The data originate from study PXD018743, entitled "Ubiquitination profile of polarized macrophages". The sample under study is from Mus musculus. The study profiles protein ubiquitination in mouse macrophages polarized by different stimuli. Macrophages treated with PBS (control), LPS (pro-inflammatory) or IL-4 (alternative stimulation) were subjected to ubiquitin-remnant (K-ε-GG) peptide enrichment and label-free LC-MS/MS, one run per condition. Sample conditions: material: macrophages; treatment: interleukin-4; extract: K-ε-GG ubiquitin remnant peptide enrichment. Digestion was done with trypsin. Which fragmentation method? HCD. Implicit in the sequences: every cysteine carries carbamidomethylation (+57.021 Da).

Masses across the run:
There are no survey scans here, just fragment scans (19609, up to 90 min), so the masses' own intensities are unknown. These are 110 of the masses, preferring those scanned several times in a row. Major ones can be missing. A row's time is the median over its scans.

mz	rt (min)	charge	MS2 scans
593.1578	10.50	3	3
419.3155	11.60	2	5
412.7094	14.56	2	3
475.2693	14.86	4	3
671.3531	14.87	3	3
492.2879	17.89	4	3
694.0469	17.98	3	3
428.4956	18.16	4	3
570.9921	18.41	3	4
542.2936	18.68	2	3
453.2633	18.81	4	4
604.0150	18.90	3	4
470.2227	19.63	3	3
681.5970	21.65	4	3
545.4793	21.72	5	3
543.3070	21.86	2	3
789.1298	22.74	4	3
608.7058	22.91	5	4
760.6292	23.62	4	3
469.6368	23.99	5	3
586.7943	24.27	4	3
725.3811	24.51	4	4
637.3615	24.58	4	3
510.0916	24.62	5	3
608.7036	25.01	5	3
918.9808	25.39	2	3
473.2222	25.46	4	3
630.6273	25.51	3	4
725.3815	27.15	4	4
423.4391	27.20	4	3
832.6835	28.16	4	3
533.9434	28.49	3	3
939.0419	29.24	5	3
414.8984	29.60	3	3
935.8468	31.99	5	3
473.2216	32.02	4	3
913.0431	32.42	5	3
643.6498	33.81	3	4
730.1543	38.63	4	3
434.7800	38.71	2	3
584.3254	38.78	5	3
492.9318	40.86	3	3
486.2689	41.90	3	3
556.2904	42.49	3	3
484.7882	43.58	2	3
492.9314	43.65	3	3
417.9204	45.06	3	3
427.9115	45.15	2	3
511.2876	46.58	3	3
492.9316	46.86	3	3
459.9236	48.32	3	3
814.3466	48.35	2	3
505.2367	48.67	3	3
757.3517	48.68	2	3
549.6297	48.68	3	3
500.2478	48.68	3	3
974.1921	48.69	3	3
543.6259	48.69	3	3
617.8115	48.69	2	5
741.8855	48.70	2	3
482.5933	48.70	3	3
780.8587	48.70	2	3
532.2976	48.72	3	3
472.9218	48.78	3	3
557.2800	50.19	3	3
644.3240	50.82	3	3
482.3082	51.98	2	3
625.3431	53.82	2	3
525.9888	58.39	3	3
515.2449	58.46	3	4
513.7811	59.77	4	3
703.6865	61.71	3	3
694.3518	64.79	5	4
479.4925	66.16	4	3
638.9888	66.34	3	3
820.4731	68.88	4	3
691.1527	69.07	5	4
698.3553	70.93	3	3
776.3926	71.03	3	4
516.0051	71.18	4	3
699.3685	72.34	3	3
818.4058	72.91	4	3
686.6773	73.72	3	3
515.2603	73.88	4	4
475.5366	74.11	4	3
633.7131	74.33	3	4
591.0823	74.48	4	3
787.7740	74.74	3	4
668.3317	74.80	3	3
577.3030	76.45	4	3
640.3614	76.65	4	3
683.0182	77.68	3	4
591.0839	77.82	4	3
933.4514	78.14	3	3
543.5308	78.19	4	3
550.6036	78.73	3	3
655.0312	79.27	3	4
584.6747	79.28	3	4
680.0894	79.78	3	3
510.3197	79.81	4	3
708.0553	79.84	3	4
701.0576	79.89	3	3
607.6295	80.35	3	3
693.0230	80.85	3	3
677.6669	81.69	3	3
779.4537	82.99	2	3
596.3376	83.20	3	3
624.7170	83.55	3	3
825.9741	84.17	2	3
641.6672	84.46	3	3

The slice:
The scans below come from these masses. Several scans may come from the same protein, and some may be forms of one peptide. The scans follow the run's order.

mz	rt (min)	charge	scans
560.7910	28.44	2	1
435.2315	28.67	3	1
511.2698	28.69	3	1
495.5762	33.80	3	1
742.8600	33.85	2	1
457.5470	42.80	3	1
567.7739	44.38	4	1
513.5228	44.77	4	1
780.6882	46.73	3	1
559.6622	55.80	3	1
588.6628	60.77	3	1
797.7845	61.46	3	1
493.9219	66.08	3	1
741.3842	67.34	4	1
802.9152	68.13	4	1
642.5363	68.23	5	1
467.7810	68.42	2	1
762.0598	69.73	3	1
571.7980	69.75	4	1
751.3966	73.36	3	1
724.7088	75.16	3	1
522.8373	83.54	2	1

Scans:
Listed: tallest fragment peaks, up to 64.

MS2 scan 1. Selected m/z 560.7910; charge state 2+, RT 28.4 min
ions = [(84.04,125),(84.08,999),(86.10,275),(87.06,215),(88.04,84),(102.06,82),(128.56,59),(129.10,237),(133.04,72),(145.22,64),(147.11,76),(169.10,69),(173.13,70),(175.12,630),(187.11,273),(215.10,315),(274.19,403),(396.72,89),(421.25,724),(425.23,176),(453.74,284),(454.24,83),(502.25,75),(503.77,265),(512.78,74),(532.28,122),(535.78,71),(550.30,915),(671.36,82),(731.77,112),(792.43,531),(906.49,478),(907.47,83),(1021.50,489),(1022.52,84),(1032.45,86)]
Explained peaks: none
Best candidate: no reliable match

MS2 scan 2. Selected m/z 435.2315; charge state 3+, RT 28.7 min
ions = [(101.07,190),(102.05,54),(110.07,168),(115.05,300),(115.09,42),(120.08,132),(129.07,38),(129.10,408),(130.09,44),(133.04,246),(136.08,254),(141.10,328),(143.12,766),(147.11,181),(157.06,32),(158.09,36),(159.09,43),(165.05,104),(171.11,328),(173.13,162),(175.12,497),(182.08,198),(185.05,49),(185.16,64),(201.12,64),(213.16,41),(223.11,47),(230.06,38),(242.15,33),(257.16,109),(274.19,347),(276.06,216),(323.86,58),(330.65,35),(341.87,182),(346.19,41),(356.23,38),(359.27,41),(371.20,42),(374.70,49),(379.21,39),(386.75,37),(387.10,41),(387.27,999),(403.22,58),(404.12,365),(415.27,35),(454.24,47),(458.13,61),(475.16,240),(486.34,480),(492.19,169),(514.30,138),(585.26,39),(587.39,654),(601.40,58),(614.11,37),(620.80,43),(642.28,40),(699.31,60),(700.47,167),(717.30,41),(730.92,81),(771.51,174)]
Explained peaks: 175.12 is y1; 274.19 is y2; 387.27 is y3; 486.34 is y4; 587.39 is y5; 415.27 is y6(2+); 276.06 is b2; 404.12 is b3; 475.16 is b4; 717.30 is b5; 158.09 is y1-NH3; 257.16 is y2-NH3; 387.10 is b3-NH3; 458.13 is b4-NH3; 133.04 is a1; 173.13 is int. TV-CO; 185.16 is int. VI-CO; 201.12 is int. TV; 213.16 is int. VI; 514.30 is int. AK[GG]TV; 101.07 is immonium Q
Best candidate: CDQAK[GG]TVIVR
Chance of being right: 99%
Alternative assignments: none close
Protein: E3 ubiquitin-protein ligase UBR2 (Ubr2, Q6WKZ8)

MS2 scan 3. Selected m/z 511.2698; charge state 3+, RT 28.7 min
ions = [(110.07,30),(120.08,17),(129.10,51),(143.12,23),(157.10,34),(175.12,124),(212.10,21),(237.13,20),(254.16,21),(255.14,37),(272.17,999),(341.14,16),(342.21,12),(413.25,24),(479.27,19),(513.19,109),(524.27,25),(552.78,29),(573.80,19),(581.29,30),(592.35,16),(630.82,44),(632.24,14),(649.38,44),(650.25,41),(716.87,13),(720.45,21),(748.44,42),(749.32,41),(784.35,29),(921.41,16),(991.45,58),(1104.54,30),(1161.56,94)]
Explained peaks: 175.12 is y1; 272.17 is y2; 784.35 is y7; 921.41 is y8; 716.87 is y12(2+); 157.10 is b2; 748.44 is b6; 630.82 is b11(2+); 254.16 is y2-H2O; 255.14 is y2-NH3; 129.10 is a2; 720.45 is a6; 212.10 is int. PN; 237.13 is int. VH; 341.14 is int. PNE; 342.21 is int. K[GG]V; 413.25 is int. GLK[GG]; 479.27 is int. K[GG]VH; 513.19 is int. PNEGD; 592.35 is int. LK[GG]VH; 110.07 is immonium H
Best candidate: VGLK[GG]VHPNEGDPR
Chance of being right: 99%
Alternative assignments: none close
Protein: E3 ubiquitin-protein ligase UBR2 (Ubr2, Q6WKZ8)

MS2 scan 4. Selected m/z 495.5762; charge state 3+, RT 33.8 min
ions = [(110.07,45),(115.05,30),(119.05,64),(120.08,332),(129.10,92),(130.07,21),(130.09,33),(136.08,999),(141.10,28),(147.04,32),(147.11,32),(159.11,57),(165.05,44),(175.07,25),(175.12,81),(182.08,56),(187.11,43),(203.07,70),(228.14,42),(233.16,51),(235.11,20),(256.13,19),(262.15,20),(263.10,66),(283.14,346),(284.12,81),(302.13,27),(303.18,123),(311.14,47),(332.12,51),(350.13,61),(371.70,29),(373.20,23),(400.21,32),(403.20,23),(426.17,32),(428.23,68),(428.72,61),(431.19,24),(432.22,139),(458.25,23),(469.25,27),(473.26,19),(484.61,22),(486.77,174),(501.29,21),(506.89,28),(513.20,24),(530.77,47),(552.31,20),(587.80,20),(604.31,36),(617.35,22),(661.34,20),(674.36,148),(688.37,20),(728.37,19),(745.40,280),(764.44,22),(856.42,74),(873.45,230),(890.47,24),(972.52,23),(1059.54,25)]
Explained peaks: 175.12 is y1; 303.18 is y2; 432.22 is y3; 674.36 is y4; 745.40 is y5; 373.20 is y5(2+); 873.45 is y6; 972.52 is y7; 486.77 is y7(2+); 1059.54 is y8; 587.80 is y9(2+); 311.14 is b2; 426.17 is b3; 513.20 is b4; 728.37 is y5-NH3; 856.42 is y6-NH3; 428.23 is y6-H2O(2+); 428.72 is y6-NH3(2+); 283.14 is a2; 159.11 is int. SV-CO; 175.07 is int. DS-CO; 187.11 is int. SV; 203.07 is int. DS; 228.14 is int. VQ; 235.11 is int. FD-CO; 263.10 is int. FD; 284.12 is int. DSV-H2O; 302.13 is int. DSV; 332.12 is int. FDS-H2O; 350.13 is int. FDS; 120.08 is immonium F; 136.08 is immonium Y
Best candidate: YFDSVQAK[GG]EQR
Chance of being right: 99%
Alternative assignments: none close
Protein: E3 ubiquitin-protein ligase UBR2 (Ubr2, Q6WKZ8)

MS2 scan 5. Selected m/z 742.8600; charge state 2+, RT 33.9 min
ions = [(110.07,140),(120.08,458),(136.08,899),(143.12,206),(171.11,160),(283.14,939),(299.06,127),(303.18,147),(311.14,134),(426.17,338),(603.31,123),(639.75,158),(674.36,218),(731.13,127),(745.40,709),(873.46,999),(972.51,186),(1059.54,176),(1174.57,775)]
Same neutral mass as scan 4, in a different charge state and at about the same time. The peaks in common include scan 4's b2, b3, y2, y4, y5, y6, y7 and y8.
Explained peaks: 303.18 is y2; 674.36 is y4; 745.40 is y5; 873.46 is y6; 972.51 is y7; 1059.54 is y8; 1174.57 is y9; 311.14 is b2; 426.17 is b3; 283.14 is a2; 120.08 is immonium F; 136.08 is immonium Y
Best candidate: YFDSVQAK[GG]EQR
Chance of being right: 99%
Alternative assignments: none close
Protein: E3 ubiquitin-protein ligase UBR2 (Ubr2, Q6WKZ8)

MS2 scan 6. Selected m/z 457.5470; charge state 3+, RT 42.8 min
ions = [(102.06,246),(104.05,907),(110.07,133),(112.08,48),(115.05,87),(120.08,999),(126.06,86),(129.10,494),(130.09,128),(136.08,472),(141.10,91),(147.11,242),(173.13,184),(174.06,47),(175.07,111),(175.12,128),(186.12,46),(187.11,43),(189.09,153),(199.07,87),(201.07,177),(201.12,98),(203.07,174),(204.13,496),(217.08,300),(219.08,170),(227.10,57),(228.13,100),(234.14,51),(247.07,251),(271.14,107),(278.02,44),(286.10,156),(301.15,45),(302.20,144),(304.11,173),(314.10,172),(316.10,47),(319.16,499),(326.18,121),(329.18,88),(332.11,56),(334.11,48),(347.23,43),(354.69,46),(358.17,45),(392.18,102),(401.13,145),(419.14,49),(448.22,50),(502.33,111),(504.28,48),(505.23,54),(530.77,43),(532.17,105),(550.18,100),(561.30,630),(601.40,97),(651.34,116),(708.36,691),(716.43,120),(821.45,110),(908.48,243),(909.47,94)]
Explained peaks: 147.11 is y1; 204.13 is y2; 319.16 is y3; 561.30 is y4; 708.36 is y5; 354.69 is y5(2+); 821.45 is y6; 908.48 is y7; 247.07 is b2; 334.11 is b3; 550.18 is b5; 129.10 is y1-H2O; 130.09 is y1-NH3; 186.12 is y2-H2O; 187.11 is y2-NH3; 301.15 is y3-H2O; 316.10 is b3-H2O; 532.17 is b5-H2O; 219.08 is a2; 173.13 is int. SL-CO; 175.07 is int. DS-CO; 189.09 is int. SE-CO; 199.07 is int. SE-H2O; 201.12 is int. SL; 203.07 is int. DS; 217.08 is int. SE; 286.10 is int. SES-H2O; 304.11 is int. SES; 314.10 is int. DSE-H2O; 332.11 is int. DSE; 358.17 is int. K[GG]D; 419.14 is int. DSES; 102.06 is immonium E; 104.05 is immonium M; 120.08 is immonium F
Best candidate: MDSESLFK[GG]DGK
Chance of being right: 99%
Alternative assignments: none close
Protein: Mannose-1-phosphate guanylyltransferase regulatory subunit alpha (Gmppa, Q922H4)

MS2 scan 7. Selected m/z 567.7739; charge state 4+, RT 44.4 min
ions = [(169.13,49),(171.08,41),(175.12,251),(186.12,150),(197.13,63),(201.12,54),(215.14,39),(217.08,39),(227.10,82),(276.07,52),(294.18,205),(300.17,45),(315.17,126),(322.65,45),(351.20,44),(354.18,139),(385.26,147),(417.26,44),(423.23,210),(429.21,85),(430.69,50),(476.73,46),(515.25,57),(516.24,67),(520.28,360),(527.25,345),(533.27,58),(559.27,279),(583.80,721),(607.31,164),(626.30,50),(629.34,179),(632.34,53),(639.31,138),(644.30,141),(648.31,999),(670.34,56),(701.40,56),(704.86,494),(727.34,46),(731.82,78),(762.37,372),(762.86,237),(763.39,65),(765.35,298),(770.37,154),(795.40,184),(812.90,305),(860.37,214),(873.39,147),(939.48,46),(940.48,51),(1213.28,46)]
Explained peaks: 175.12 is y1; 423.23 is y3; 476.73 is y7(2+); 527.25 is y8(2+); 583.80 is y9(2+); 648.31 is y10(2+); 704.86 is y11(2+); 762.37 is y12(2+); 812.90 is y13(2+); 300.17 is b2; 429.21 is b3; 516.24 is b4; 644.30 is b5; 322.65 is b5(2+); 860.37 is b7; 430.69 is b7(2+); 639.31 is y10-H2O(2+); 626.30 is b5-H2O; 727.34 is b6-H2O; 197.13 is int. IT-H2O; 215.14 is int. IT; 217.08 is int. ES
Best candidate: K[GG]GESQTDIEITREEDFTR
Chance of being right: 99%
Alternative assignments: none close
Protein: T-complex protein 1 subunit gamma (Cct3, P80318)

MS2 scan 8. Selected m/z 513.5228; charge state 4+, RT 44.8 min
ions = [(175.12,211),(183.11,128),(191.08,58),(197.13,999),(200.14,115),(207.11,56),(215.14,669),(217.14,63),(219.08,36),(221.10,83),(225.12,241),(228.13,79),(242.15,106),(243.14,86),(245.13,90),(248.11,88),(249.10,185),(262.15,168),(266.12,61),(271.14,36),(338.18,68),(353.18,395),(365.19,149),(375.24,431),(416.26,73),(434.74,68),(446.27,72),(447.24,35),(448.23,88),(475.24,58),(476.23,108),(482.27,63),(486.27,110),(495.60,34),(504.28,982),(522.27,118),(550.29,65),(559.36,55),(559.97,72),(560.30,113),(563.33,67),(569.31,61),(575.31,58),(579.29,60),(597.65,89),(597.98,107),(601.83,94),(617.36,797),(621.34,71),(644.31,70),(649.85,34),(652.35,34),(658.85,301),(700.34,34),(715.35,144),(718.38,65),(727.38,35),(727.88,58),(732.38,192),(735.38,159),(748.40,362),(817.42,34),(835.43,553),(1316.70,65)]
Explained peaks: 175.12 is y1; 262.15 is y2; 375.24 is y3; 504.28 is y4; 617.36 is y5; 748.40 is y6; 835.43 is y7; 1316.70 is y11; 658.85 is y11(2+); 727.38 is y12(2+); 243.14 is b2; 735.38 is b6; 245.13 is y2-NH3; 486.27 is y4-H2O; 817.42 is y7-H2O; 649.85 is y11-H2O(2+); 718.38 is y12-H2O(2+); 225.12 is b2-H2O; 353.18 is b3-H2O; 215.14 is a2; 191.08 is int. SM-CO; 200.14 is int. QV-CO; 219.08 is int. SM; 228.13 is int. QV; 242.15 is int. IQ; 266.12 is int. QH; 365.19 is int. VQH; 482.27 is int. PAAK[GG]; 569.31 is int. PAAK[GG]S; 700.34 is int. PAAK[GG]SM; 727.88 is y12(2+) isotope
Best candidate: EIQVQHPAAK[GG]SMIEISR
Chance of being right: 99%
Alternative assignments: none close
Protein: T-complex protein 1 subunit gamma (Cct3, P80318)

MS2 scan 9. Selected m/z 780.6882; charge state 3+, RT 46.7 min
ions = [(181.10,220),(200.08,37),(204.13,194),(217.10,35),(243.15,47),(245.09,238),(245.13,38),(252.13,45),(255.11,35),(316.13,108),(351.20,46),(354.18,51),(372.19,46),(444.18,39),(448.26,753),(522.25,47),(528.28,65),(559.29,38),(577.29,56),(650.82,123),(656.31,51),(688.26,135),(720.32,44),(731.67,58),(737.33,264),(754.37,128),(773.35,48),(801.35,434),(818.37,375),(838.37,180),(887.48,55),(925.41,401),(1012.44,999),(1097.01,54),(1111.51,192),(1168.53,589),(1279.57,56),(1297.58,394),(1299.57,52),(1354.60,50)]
Explained peaks: 204.13 is y2; 351.20 is y3; 448.26 is y4; 577.29 is y5; 737.33 is y6; 838.37 is y7; 925.41 is y8; 1012.44 is y9; 1111.51 is y10; 1168.53 is y11; 1297.58 is y12; 1097.01 is y19(2+); 731.67 is y19(3+); 245.09 is b2; 316.13 is b3; 688.26 is b6; 801.35 is b7; 522.25 is b8(2+); 559.29 is y5-H2O; 1279.57 is y12-H2O; 181.10 is b2-CH4SO; 252.13 is b3-CH4SO; 656.31 is b11-NH3(2+); 217.10 is a2; 773.35 is a7; 245.13 is int. PF; 354.18 is int. K[GG]E-H2O; 372.19 is int. K[GG]E; 528.28 is int. K[GG]EGV
Best candidate: M[Oxidation]PAEENLK[GG]EGVSSTCEPFGK
Chance of being right: 99%
Alternative assignments: none close
Protein: Synaptosomal-associated protein 47 (Snap47, Q8R570)

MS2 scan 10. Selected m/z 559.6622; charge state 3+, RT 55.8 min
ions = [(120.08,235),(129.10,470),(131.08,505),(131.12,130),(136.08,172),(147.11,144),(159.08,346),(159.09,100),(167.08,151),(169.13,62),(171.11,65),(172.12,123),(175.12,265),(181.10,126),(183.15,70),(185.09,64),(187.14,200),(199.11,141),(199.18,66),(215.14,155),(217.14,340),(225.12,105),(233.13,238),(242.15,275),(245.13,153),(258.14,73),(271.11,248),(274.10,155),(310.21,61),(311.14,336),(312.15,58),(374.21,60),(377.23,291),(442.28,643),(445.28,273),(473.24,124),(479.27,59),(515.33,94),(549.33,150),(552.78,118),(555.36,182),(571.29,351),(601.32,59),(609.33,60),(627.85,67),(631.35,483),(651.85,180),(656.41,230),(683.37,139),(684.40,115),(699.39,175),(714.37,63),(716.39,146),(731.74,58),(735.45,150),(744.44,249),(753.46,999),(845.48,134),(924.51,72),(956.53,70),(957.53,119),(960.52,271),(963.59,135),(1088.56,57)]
Explained peaks: 175.12 is y1; 442.28 is y4; 555.36 is y5; 656.41 is y6; 753.46 is y7; 377.23 is y7(2+); 963.59 is y9; 242.15 is b2; 714.37 is b5; 924.51 is b7; 735.45 is y7-H2O; 225.12 is b2-NH3; 473.24 is int. TK[GG]E
Best candidate: IQTK[GG]EPLPTLPLGR
Chance of being right: 99%
Alternative assignments: none close
Protein: Serine protease HTRA2, mitochondrial (Htra2, Q9JIY5)
Likely co-fragmented peptide: M[Oxidation]LITIMGTVKPNANR, 3+, precursor 558.97. Ions: 374.21 is b3; 571.29 is y5; 699.39 is y6; 956.53 is y9

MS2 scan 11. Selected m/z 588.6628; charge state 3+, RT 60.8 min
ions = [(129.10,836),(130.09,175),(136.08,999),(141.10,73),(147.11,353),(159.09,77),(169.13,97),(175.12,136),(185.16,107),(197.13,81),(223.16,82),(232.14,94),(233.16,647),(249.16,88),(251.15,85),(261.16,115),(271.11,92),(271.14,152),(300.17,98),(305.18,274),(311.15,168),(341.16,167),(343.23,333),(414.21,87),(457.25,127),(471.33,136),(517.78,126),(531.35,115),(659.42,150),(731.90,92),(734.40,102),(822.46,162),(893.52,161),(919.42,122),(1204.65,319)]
Explained peaks: 147.11 is y1; 305.18 is y3; 531.35 is y5; 659.42 is y6; 822.46 is y7; 893.52 is y8; 1204.65 is y11; 261.16 is b2; 129.10 is y1-H2O; 130.09 is y1-NH3; 300.17 is b3-H2O; 233.16 is a2; 136.08 is immonium Y
Best candidate: FIGK[GG]PDVAYQLISAK
Chance of being right: 99%
Alternative assignments: none close
Protein: Synaptosomal-associated protein 47 (Snap47, Q8R570)

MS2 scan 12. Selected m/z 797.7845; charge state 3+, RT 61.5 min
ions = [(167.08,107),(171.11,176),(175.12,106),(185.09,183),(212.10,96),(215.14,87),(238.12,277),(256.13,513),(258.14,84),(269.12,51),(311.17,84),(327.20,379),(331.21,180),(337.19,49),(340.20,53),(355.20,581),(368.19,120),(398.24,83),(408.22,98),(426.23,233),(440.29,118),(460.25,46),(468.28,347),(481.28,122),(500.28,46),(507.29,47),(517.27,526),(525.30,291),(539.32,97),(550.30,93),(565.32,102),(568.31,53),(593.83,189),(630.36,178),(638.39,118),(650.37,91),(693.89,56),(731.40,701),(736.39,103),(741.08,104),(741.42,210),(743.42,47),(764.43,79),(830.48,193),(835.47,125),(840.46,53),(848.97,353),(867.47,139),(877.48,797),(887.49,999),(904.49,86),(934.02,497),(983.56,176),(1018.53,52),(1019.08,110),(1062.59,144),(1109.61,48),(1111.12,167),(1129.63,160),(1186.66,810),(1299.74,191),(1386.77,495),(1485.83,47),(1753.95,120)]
Explained peaks: 175.12 is y1; 331.21 is y3; 460.25 is y4; 517.27 is y5; 630.36 is y6; 731.40 is y7; 830.48 is y8; 887.49 is y9; 1129.63 is y10; 565.32 is y10(2+); 1186.66 is y11; 593.83 is y11(2+); 1299.74 is y12; 650.37 is y12(2+); 1386.77 is y13; 693.89 is y13(2+); 1485.83 is y14; 743.42 is y14(2+); 848.97 is y16(2+); 1753.95 is y17; 877.48 is y17(2+); 934.02 is y18(2+); 983.56 is y19(2+); 1019.08 is y20(2+); 1062.59 is y21(2+); 1111.12 is y22(2+); 741.08 is y22(3+); 171.11 is b2; 355.20 is b4; 426.23 is b5; 525.30 is b6; 638.39 is b7; 840.46 is y16-NH3(2+); 337.19 is b4-H2O; 408.22 is b5-H2O; 507.29 is b6-H2O; 327.20 is a4; 398.24 is a5; 167.08 is int. PS-H2O; 185.09 is int. PS; 212.10 is int. PN; 215.14 is int. TI; 238.12 is int. APS-H2O; 256.13 is int. APS; 258.14 is int. SAV; 269.12 is int. GPN; 311.17 is int. PNV; 368.19 is int. GPNV; 468.28 is int. PSAVL; 500.28 is int. SIGK[GG]; 568.31 is int. PNVSIG; 741.42 is y22(3+) isotope
Best candidate: VAPSAVLGPNVSIGK[GG]GVTIGEGVR
Chance of being right: 99%
Alternative assignments: none close
Protein: Mannose-1-phosphate guanylyltransferase regulatory subunit alpha (Gmppa, Q922H4)

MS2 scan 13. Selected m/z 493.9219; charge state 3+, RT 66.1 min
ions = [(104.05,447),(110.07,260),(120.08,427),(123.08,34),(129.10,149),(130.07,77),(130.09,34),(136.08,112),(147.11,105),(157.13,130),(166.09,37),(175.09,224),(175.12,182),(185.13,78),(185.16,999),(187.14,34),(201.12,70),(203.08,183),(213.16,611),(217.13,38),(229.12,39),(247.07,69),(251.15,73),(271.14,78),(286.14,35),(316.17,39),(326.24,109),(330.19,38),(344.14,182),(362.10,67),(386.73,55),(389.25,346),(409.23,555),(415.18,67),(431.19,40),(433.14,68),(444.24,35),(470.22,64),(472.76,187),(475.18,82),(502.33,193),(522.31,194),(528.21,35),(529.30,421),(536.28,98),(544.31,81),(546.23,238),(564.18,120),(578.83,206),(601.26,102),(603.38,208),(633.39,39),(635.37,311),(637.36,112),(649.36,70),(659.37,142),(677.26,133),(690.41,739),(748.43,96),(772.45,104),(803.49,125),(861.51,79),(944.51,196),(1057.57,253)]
Explained peaks: 147.11 is y1; 389.25 is y2; 502.33 is y3; 603.38 is y4; 690.41 is y5; 803.49 is y6; 203.08 is b2; 316.17 is b3; 431.19 is b4; 546.23 is b5; 677.26 is b6; 129.10 is y1-H2O; 130.09 is y1-NH3; 528.21 is b5-H2O; 175.09 is a2; 344.14 is int. LDD; 362.10 is int. DDM; 415.18 is int. ALDD; 475.18 is int. LDDM; 544.31 is int. STLK[GG]; 104.05 is immonium M
Best candidate: MALDDMISTLK[GG]K
Chance of being right: 99%
Alternative assignments: none close
Protein: T-complex protein 1 subunit gamma (Cct3, P80318)
Likely co-fragmented peptide: LVLVLGDLHIPHR, 3+, precursor 494.64. Ions: 175.12 is y1; 213.16 is b2; 326.24 is b3; 409.23 is y3; 522.31 is y4; 659.37 is y5; 944.51 is y8

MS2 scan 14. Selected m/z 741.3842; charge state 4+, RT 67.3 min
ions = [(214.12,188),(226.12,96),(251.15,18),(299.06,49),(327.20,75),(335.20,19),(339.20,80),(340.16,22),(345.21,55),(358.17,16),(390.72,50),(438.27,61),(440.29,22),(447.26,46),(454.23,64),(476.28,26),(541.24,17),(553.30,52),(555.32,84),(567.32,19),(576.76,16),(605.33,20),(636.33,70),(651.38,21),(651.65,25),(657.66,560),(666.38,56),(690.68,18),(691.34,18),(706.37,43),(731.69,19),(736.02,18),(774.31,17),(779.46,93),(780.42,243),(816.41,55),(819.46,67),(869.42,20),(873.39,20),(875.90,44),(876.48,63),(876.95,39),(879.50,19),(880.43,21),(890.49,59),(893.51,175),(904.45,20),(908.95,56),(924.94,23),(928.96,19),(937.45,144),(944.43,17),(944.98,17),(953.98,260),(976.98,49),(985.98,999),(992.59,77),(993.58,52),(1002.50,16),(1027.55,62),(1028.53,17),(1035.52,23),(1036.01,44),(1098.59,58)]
Explained peaks: 476.28 is y3; 605.33 is y4; 706.37 is y5; 819.46 is y6; 890.49 is y7; 1027.55 is y8; 1098.59 is y9; 816.41 is y14(2+); 880.43 is y16(2+); 908.95 is y17(2+); 937.45 is y18(2+); 985.98 is y19(2+); 657.66 is y19(3+); 1035.52 is y20(2+); 690.68 is y20(3+); 214.12 is b2; 327.20 is b3; 440.29 is b4; 555.32 is b5; 780.42 is b7; 893.51 is b8; 992.59 is b9; 876.95 is y17-CH4SO(2+); 928.96 is y18-NH3(2+); 953.98 is y19-CH4SO(2+); 976.98 is y19-H2O(2+); 876.48 is b8-NH3; 226.12 is int. PQ; 339.20 is int. PQL; 340.16 is int. PGGGA; 438.27 is int. PQLV; 454.23 is int. LDPQ; 1036.01 is y20(2+) isotope
Best candidate: NVLLDPQLVPGGGASEM[Oxidation]AVAHALTEK[GG]SK
Chance of being right: 98%
Alternative assignments: none close
Protein: T-complex protein 1 subunit gamma (Cct3, P80318)

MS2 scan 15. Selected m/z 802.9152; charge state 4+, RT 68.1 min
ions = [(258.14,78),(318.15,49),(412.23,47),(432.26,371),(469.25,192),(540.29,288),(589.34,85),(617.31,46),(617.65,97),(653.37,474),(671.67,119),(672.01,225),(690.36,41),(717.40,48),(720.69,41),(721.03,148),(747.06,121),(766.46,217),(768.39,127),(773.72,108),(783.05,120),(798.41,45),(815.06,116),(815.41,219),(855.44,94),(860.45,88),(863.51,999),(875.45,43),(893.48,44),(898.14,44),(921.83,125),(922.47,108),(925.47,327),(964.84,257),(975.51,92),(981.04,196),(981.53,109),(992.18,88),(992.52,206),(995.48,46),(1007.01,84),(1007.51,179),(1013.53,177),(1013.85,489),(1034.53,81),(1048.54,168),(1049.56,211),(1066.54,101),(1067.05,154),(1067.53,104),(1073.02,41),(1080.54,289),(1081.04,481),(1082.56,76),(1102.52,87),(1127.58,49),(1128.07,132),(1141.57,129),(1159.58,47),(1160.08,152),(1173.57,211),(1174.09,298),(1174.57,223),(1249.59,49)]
Explained peaks: 412.23 is y3; 469.25 is y4; 540.29 is y5; 653.37 is y6; 766.46 is y7; 863.51 is y8; 432.26 is y8(2+); 318.15 is b3; 1102.52 is b10; 1249.59 is b11; 925.47 is b16(2+); 617.31 is b16(3+); 1007.01 is b17(2+); 671.67 is b17(3+); 1080.54 is b18(2+); 720.69 is b18(3+); 1173.57 is b19(2+); 815.06 is b20(3+); 258.14 is y2-NH3; 798.41 is parent-H2O(4+); 589.34 is int. PLLAGH; 617.65 is b16(3+) isotope; 672.01 is b17(3+) isotope; 1007.51 is b17(2+) isotope; 1081.04 is b18(2+) isotope
Best candidate: AVM[Oxidation]EALREEGFPIRPHYFWPLLAGHQK
Chance of being right: 99%
Alternative assignments: none close
Protein: Leucine-rich PPR motif-containing protein, mitochondrial (Lrpprc, Q6PB66)

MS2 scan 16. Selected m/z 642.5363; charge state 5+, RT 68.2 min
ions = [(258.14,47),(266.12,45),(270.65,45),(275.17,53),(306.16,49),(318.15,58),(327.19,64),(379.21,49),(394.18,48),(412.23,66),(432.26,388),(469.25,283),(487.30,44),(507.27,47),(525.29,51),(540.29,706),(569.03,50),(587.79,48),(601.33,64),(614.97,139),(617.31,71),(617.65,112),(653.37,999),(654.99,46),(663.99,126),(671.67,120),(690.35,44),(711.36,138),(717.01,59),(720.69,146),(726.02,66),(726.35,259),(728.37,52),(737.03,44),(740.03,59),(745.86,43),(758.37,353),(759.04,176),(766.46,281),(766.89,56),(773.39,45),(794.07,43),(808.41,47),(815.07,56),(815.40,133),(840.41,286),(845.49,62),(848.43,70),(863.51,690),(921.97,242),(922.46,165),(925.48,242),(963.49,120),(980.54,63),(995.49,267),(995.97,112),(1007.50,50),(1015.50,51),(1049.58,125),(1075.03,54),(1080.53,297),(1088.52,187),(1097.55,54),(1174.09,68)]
Same neutral mass as scan 15, in a different charge state and at about the same time. Shared peaks include scan 15's b20(3+), y3, y4, y5, y6, y7, y8 and y8(2+).
Explained peaks: 275.17 is y2; 412.23 is y3; 469.25 is y4; 540.29 is y5; 270.65 is y5(2+); 653.37 is y6; 327.19 is y6(2+); 766.46 is y7; 863.51 is y8; 432.26 is y8(2+); 1049.58 is y9; 525.29 is y9(2+); 980.54 is y16(2+); 318.15 is b3; 808.41 is b14(2+); 925.48 is b16(2+); 617.31 is b16(3+); 671.67 is b17(3+); 1080.53 is b18(2+); 720.69 is b18(3+); 815.07 is b20(3+); 258.14 is y2-NH3; 848.43 is b15-NH3(2+); 266.12 is int. HQ; 379.21 is int. LAGH; 394.18 is int. AGHQ; 617.65 is b16(3+) isotope; 815.40 is b20(3+) isotope
Best candidate: AVM[Oxidation]EALREEGFPIRPHYFWPLLAGHQK
Chance of being right: 99%
Alternative assignments: none close
Protein: Leucine-rich PPR motif-containing protein, mitochondrial (Lrpprc, Q6PB66)

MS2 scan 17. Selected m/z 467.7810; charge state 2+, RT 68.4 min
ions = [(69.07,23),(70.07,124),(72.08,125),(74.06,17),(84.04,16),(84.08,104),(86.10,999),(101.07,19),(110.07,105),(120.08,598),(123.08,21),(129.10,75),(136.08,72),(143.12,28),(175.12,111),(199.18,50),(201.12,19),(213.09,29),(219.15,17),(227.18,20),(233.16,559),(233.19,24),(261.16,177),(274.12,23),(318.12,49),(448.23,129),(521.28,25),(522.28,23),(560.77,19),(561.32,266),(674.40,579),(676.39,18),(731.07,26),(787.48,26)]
Explained peaks: 175.12 is y1; 448.23 is y3; 561.32 is y4; 674.40 is y5; 787.48 is y6; 261.16 is b2; 318.12 is y2-NH3; 233.16 is a2; 199.18 is int. II-CO; 227.18 is int. II; 274.12 is int. LC; 86.10 is immonium L/I; 120.08 is immonium F
Best candidate: FIILLCR
Chance of being right: 45%
Alternative assignments: LFIILCR (40%)
The evidence is split between these peptides.
Protein: Protein transport protein Sec16A (Sec16a, E9QAT4), if the peptide is right

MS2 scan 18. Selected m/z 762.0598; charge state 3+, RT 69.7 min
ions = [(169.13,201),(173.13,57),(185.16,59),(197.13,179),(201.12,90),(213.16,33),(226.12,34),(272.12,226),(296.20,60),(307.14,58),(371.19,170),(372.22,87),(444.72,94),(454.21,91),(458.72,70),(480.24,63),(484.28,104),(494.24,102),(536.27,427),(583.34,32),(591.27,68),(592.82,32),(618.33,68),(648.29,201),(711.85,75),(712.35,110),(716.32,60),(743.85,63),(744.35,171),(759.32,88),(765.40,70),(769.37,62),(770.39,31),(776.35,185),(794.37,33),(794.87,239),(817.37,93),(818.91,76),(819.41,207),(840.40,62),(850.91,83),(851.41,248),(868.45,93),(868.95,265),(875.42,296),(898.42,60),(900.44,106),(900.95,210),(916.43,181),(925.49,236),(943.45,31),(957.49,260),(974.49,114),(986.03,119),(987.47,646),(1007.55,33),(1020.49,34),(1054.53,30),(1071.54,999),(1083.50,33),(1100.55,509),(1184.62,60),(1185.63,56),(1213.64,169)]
Explained peaks: 307.14 is y2; 454.21 is y3; 591.27 is y4; 648.29 is y5; 776.35 is y6; 875.42 is y7; 974.49 is y8; 1071.54 is y9; 536.27 is y9(2+); 1184.62 is y10; 592.82 is y10(2+); 716.32 is b6; 817.37 is b7; 916.43 is b8; 458.72 is b8(2+); 987.47 is b9; 494.24 is b9(2+); 1100.55 is b10; 1213.64 is b11; 759.32 is y6-NH3; 1054.53 is y9-NH3; 480.24 is b5-H2O; 898.42 is b8-H2O; 1185.63 is a11; 169.13 is int. PV-CO; 173.13 is int. TV-CO; 197.13 is int. PV; 201.12 is int. TV; 296.20 is int. PVV; 618.33 is int. PVVQGH
Best candidate: FAAAHW[Dioxidation]TVALLPVVQGHFCK
Chance of being right: 85%
Alternative assignments: none close
Protein: E3 ubiquitin-protein ligase UBR2 (Ubr2, Q6WKZ8)

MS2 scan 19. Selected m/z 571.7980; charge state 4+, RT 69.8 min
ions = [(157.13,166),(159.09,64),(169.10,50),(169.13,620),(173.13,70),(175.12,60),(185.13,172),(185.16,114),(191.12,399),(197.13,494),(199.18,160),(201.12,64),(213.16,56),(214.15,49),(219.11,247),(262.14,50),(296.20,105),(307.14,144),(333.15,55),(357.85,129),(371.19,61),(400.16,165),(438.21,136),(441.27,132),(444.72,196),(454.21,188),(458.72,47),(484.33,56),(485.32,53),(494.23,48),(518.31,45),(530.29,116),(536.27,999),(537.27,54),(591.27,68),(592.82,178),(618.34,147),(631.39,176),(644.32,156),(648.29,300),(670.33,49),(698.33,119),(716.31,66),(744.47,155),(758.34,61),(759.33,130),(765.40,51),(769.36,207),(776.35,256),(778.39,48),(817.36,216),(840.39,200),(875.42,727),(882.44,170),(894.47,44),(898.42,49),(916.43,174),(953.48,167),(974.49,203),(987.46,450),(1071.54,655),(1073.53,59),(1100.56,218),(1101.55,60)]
The same neutral mass as scan 18, in a different charge state and at about the same time. Shared peaks include that scan's y4, y5, y6, y7, y8, y9, y9(2+) and y10(2+).
Explained peaks: 307.14 is y2; 454.21 is y3; 591.27 is y4; 648.29 is y5; 776.35 is y6; 875.42 is y7; 438.21 is y7(2+); 974.49 is y8; 1071.54 is y9; 536.27 is y9(2+); 357.85 is y9(3+); 592.82 is y10(2+); 219.11 is b2; 716.31 is b6; 817.36 is b7; 916.43 is b8; 458.72 is b8(2+); 987.46 is b9; 494.23 is b9(2+); 1100.56 is b10; 759.33 is y6-NH3; 898.42 is b8-H2O; 191.12 is a2; 157.13 is int. AL-CO; 169.13 is int. PV-CO; 173.13 is int. TV-CO; 185.13 is int. AL; 197.13 is int. PV; 201.12 is int. TV; 296.20 is int. PVV; 618.34 is int. PVVQGH; 159.09 is immonium W
Best candidate: FAAAHW[Dioxidation]TVALLPVVQGHFCK
Chance of being right: 85%
Alternative assignments: none close
Protein: E3 ubiquitin-protein ligase UBR2 (Ubr2, Q6WKZ8)

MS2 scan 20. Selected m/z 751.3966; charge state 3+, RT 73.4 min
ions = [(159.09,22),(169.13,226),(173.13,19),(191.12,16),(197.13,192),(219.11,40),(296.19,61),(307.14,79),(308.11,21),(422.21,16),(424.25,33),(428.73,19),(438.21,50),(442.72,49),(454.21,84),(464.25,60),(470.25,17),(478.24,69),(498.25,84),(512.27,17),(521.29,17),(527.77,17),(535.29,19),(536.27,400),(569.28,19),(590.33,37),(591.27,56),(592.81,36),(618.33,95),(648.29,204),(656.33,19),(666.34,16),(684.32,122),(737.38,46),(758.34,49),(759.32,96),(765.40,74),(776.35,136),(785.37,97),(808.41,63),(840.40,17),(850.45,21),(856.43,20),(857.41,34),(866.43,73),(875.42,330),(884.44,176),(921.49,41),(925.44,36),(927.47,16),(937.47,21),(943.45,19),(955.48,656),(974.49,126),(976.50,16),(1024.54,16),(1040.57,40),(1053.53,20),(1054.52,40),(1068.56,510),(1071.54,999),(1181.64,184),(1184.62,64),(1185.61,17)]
Compared with scan 18, this peptide measures about 31.99 Da lighter. Shared peaks include scan 18's y5, y6, y7, y8, y9, y9(2+), y10 and y10(2+). Shifted by that mass, divided by the ion's charge: scan 18's b6 to 684.32, b7 to 785.37, b8 to 884.44, b8(2+) to 442.72, b9 to 955.48.
Explained peaks: 307.14 is y2; 454.21 is y3; 591.27 is y4; 648.29 is y5; 776.35 is y6; 875.42 is y7; 438.21 is y7(2+); 974.49 is y8; 1071.54 is y9; 536.27 is y9(2+); 1184.62 is y10; 592.81 is y10(2+); 219.11 is b2; 498.25 is b5; 684.32 is b6; 785.37 is b7; 884.44 is b8; 442.72 is b8(2+); 955.48 is b9; 478.24 is b9(2+); 1068.56 is b10; 1181.64 is b11; 759.32 is y6-NH3; 1054.52 is y9-NH3; 866.43 is b8-H2O; 937.47 is b9-H2O; 191.12 is a2; 470.25 is a5; 656.33 is a6; 1040.57 is a10; 169.13 is int. PV-CO; 197.13 is int. PV; 296.19 is int. PVV; 308.11 is int. FC; 422.21 is int. VQGH; 424.25 is int. PVVQ; 618.33 is int. PVVQGH; 159.09 is immonium W
Best candidate: FAAAHWTVALLPVVQGHFCK
Chance of being right: 99%
Alternative assignments: none close
Protein: E3 ubiquitin-protein ligase UBR2 (Ubr2, Q6WKZ8)

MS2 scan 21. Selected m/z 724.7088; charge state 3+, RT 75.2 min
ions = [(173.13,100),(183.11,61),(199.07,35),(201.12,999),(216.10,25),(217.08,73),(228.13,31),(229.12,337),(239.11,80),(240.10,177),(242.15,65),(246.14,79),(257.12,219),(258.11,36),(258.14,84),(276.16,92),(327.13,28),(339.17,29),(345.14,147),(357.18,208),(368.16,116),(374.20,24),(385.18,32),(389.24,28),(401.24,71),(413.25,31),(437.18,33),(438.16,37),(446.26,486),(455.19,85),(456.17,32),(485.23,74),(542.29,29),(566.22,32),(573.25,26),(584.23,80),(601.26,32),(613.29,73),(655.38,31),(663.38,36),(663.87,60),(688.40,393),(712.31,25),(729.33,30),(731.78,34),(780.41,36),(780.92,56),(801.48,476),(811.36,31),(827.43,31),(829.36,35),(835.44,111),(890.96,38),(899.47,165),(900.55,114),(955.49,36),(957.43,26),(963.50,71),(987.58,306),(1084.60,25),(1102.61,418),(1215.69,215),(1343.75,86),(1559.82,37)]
Explained peaks: 276.16 is y2; 389.24 is y3; 446.26 is y4; 688.40 is y5; 801.48 is y6; 401.24 is y6(2+); 900.55 is y7; 987.58 is y8; 1102.61 is y9; 1215.69 is y10; 1343.75 is y11; 1559.82 is y13; 780.41 is y13(2+); 229.12 is b2; 357.18 is b3; 485.23 is b4; 613.29 is b5; 829.36 is b7; 957.43 is b8; 258.14 is y2-H2O; 1084.60 is y9-H2O; 663.38 is y11-H2O(2+); 663.87 is y11-NH3(2+); 835.44 is y14-H2O(2+); 899.47 is y15-H2O(2+); 963.50 is y16-H2O(2+); 339.17 is b3-H2O; 811.36 is b7-H2O; 201.12 is a2; 199.07 is int. SE-H2O; 216.10 is int. QS; 217.08 is int. SE; 240.10 is int. EQ-H2O; 242.15 is int. LQ; 257.12 is int. QQ; 258.11 is int. EQ; 327.13 is int. QSE-H2O; 345.14 is int. QSE; 385.18 is int. QQQ; 413.25 is int. LK[GG]G; 542.29 is int. K[GG]GLE
Best candidate: DLQQQSEQLDSVLK[GG]GLEK
Chance of being right: 99%
Alternative assignments: none close
Protein: Synaptosomal-associated protein 47 (Snap47, Q8R570)

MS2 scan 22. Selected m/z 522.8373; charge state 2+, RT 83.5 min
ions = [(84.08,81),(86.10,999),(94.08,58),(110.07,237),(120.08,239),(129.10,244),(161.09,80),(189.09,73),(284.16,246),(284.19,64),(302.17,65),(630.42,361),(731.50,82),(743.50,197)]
Explained peaks: 630.42 is y6; 743.50 is y7; 189.09 is b2; 302.17 is b3; 129.10 is y1-H2O; 284.16 is b3-H2O; 161.09 is a2; 84.08 is immonium K-NH3; 86.10 is immonium L/I
Best candidate: STLIGLLLSK
Chance of being right: 85%
Alternative assignments: none close
Protein: Leucine-rich PPR motif-containing protein, mitochondrial (Lrpprc, Q6PB66)

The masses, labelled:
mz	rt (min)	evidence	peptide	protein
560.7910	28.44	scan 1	unlabelled	-
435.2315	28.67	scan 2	CDQAK[GG]TVIVR	Ubr2
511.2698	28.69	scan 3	VGLK[GG]VHPNEGDPR	Ubr2
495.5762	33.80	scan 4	YFDSVQAK[GG]EQR	Ubr2
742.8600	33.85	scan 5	YFDSVQAK[GG]EQR	Ubr2
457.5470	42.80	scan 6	MDSESLFK[GG]DGK	Gmppa
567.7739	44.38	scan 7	K[GG]GESQTDIEITREEDFTR	Cct3
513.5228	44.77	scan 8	EIQVQHPAAK[GG]SMIEISR	Cct3
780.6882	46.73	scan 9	M[Oxidation]PAEENLK[GG]EGVSSTCEPFGK	Snap47
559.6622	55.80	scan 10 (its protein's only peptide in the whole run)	IQTK[GG]EPLPTLPLGR	Htra2 (rests on one peptide)
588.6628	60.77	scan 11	FIGK[GG]PDVAYQLISAK	Snap47
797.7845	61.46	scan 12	VAPSAVLGPNVSIGK[GG]GVTIGEGVR	Gmppa
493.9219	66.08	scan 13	MALDDMISTLK[GG]K	Cct3
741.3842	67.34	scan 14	NVLLDPQLVPGGGASEM[Oxidation]AVAHALTEK[GG]SK	Cct3
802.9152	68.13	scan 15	AVM[Oxidation]EALREEGFPIRPHYFWPLLAGHQK	Lrpprc
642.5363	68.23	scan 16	AVM[Oxidation]EALREEGFPIRPHYFWPLLAGHQK	Lrpprc
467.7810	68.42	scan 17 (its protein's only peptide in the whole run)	FIILLCR (only a guess)	Sec16a, if the peptide is right (rests on one peptide)
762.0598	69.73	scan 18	FAAAHW[Dioxidation]TVALLPVVQGHFCK	Ubr2
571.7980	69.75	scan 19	FAAAHW[Dioxidation]TVALLPVVQGHFCK	Ubr2
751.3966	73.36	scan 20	FAAAHWTVALLPVVQGHFCK	Ubr2
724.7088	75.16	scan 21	DLQQQSEQLDSVLK[GG]GLEK	Snap47
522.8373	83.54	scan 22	STLIGLLLSK	Lrpprc

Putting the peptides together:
- Scans 2, 3, 4, 5, 18, 19 and 20: 4 peptides of E3 ubiquitin-protein ligase UBR2 (Ubr2, Q6WKZ8). These scans cover residues 280-289, 1180-1190, 1315-1327 and 1372-1391 of its 1755 residues.
- Scans 6 and 12: 2 peptides of Mannose-1-phosphate guanylyltransferase regulatory subunit alpha (Gmppa, Q922H4). These scans cover residues 295-318 and 369-379 of its 420 residues.
- Scans 7, 8, 13 and 14: 4 peptides of T-complex protein 1 subunit gamma (Cct3, P80318). These scans cover residues 69-85, 128-139, 249-266 and 400-427 of its 545 residues.
- Scans 9, 11 and 21: 3 peptides of Synaptosomal-associated protein 47 (Snap47, Q8R570). These scans cover residues 139-156, 186-205 and 271-285 of its 413 residues.
- Scans 15, 16 and 22: 2 peptides of Leucine-rich PPR motif-containing protein, mitochondrial (Lrpprc, Q6PB66). These scans cover residues 424-450 and 1070-1079 of its 1392 residues.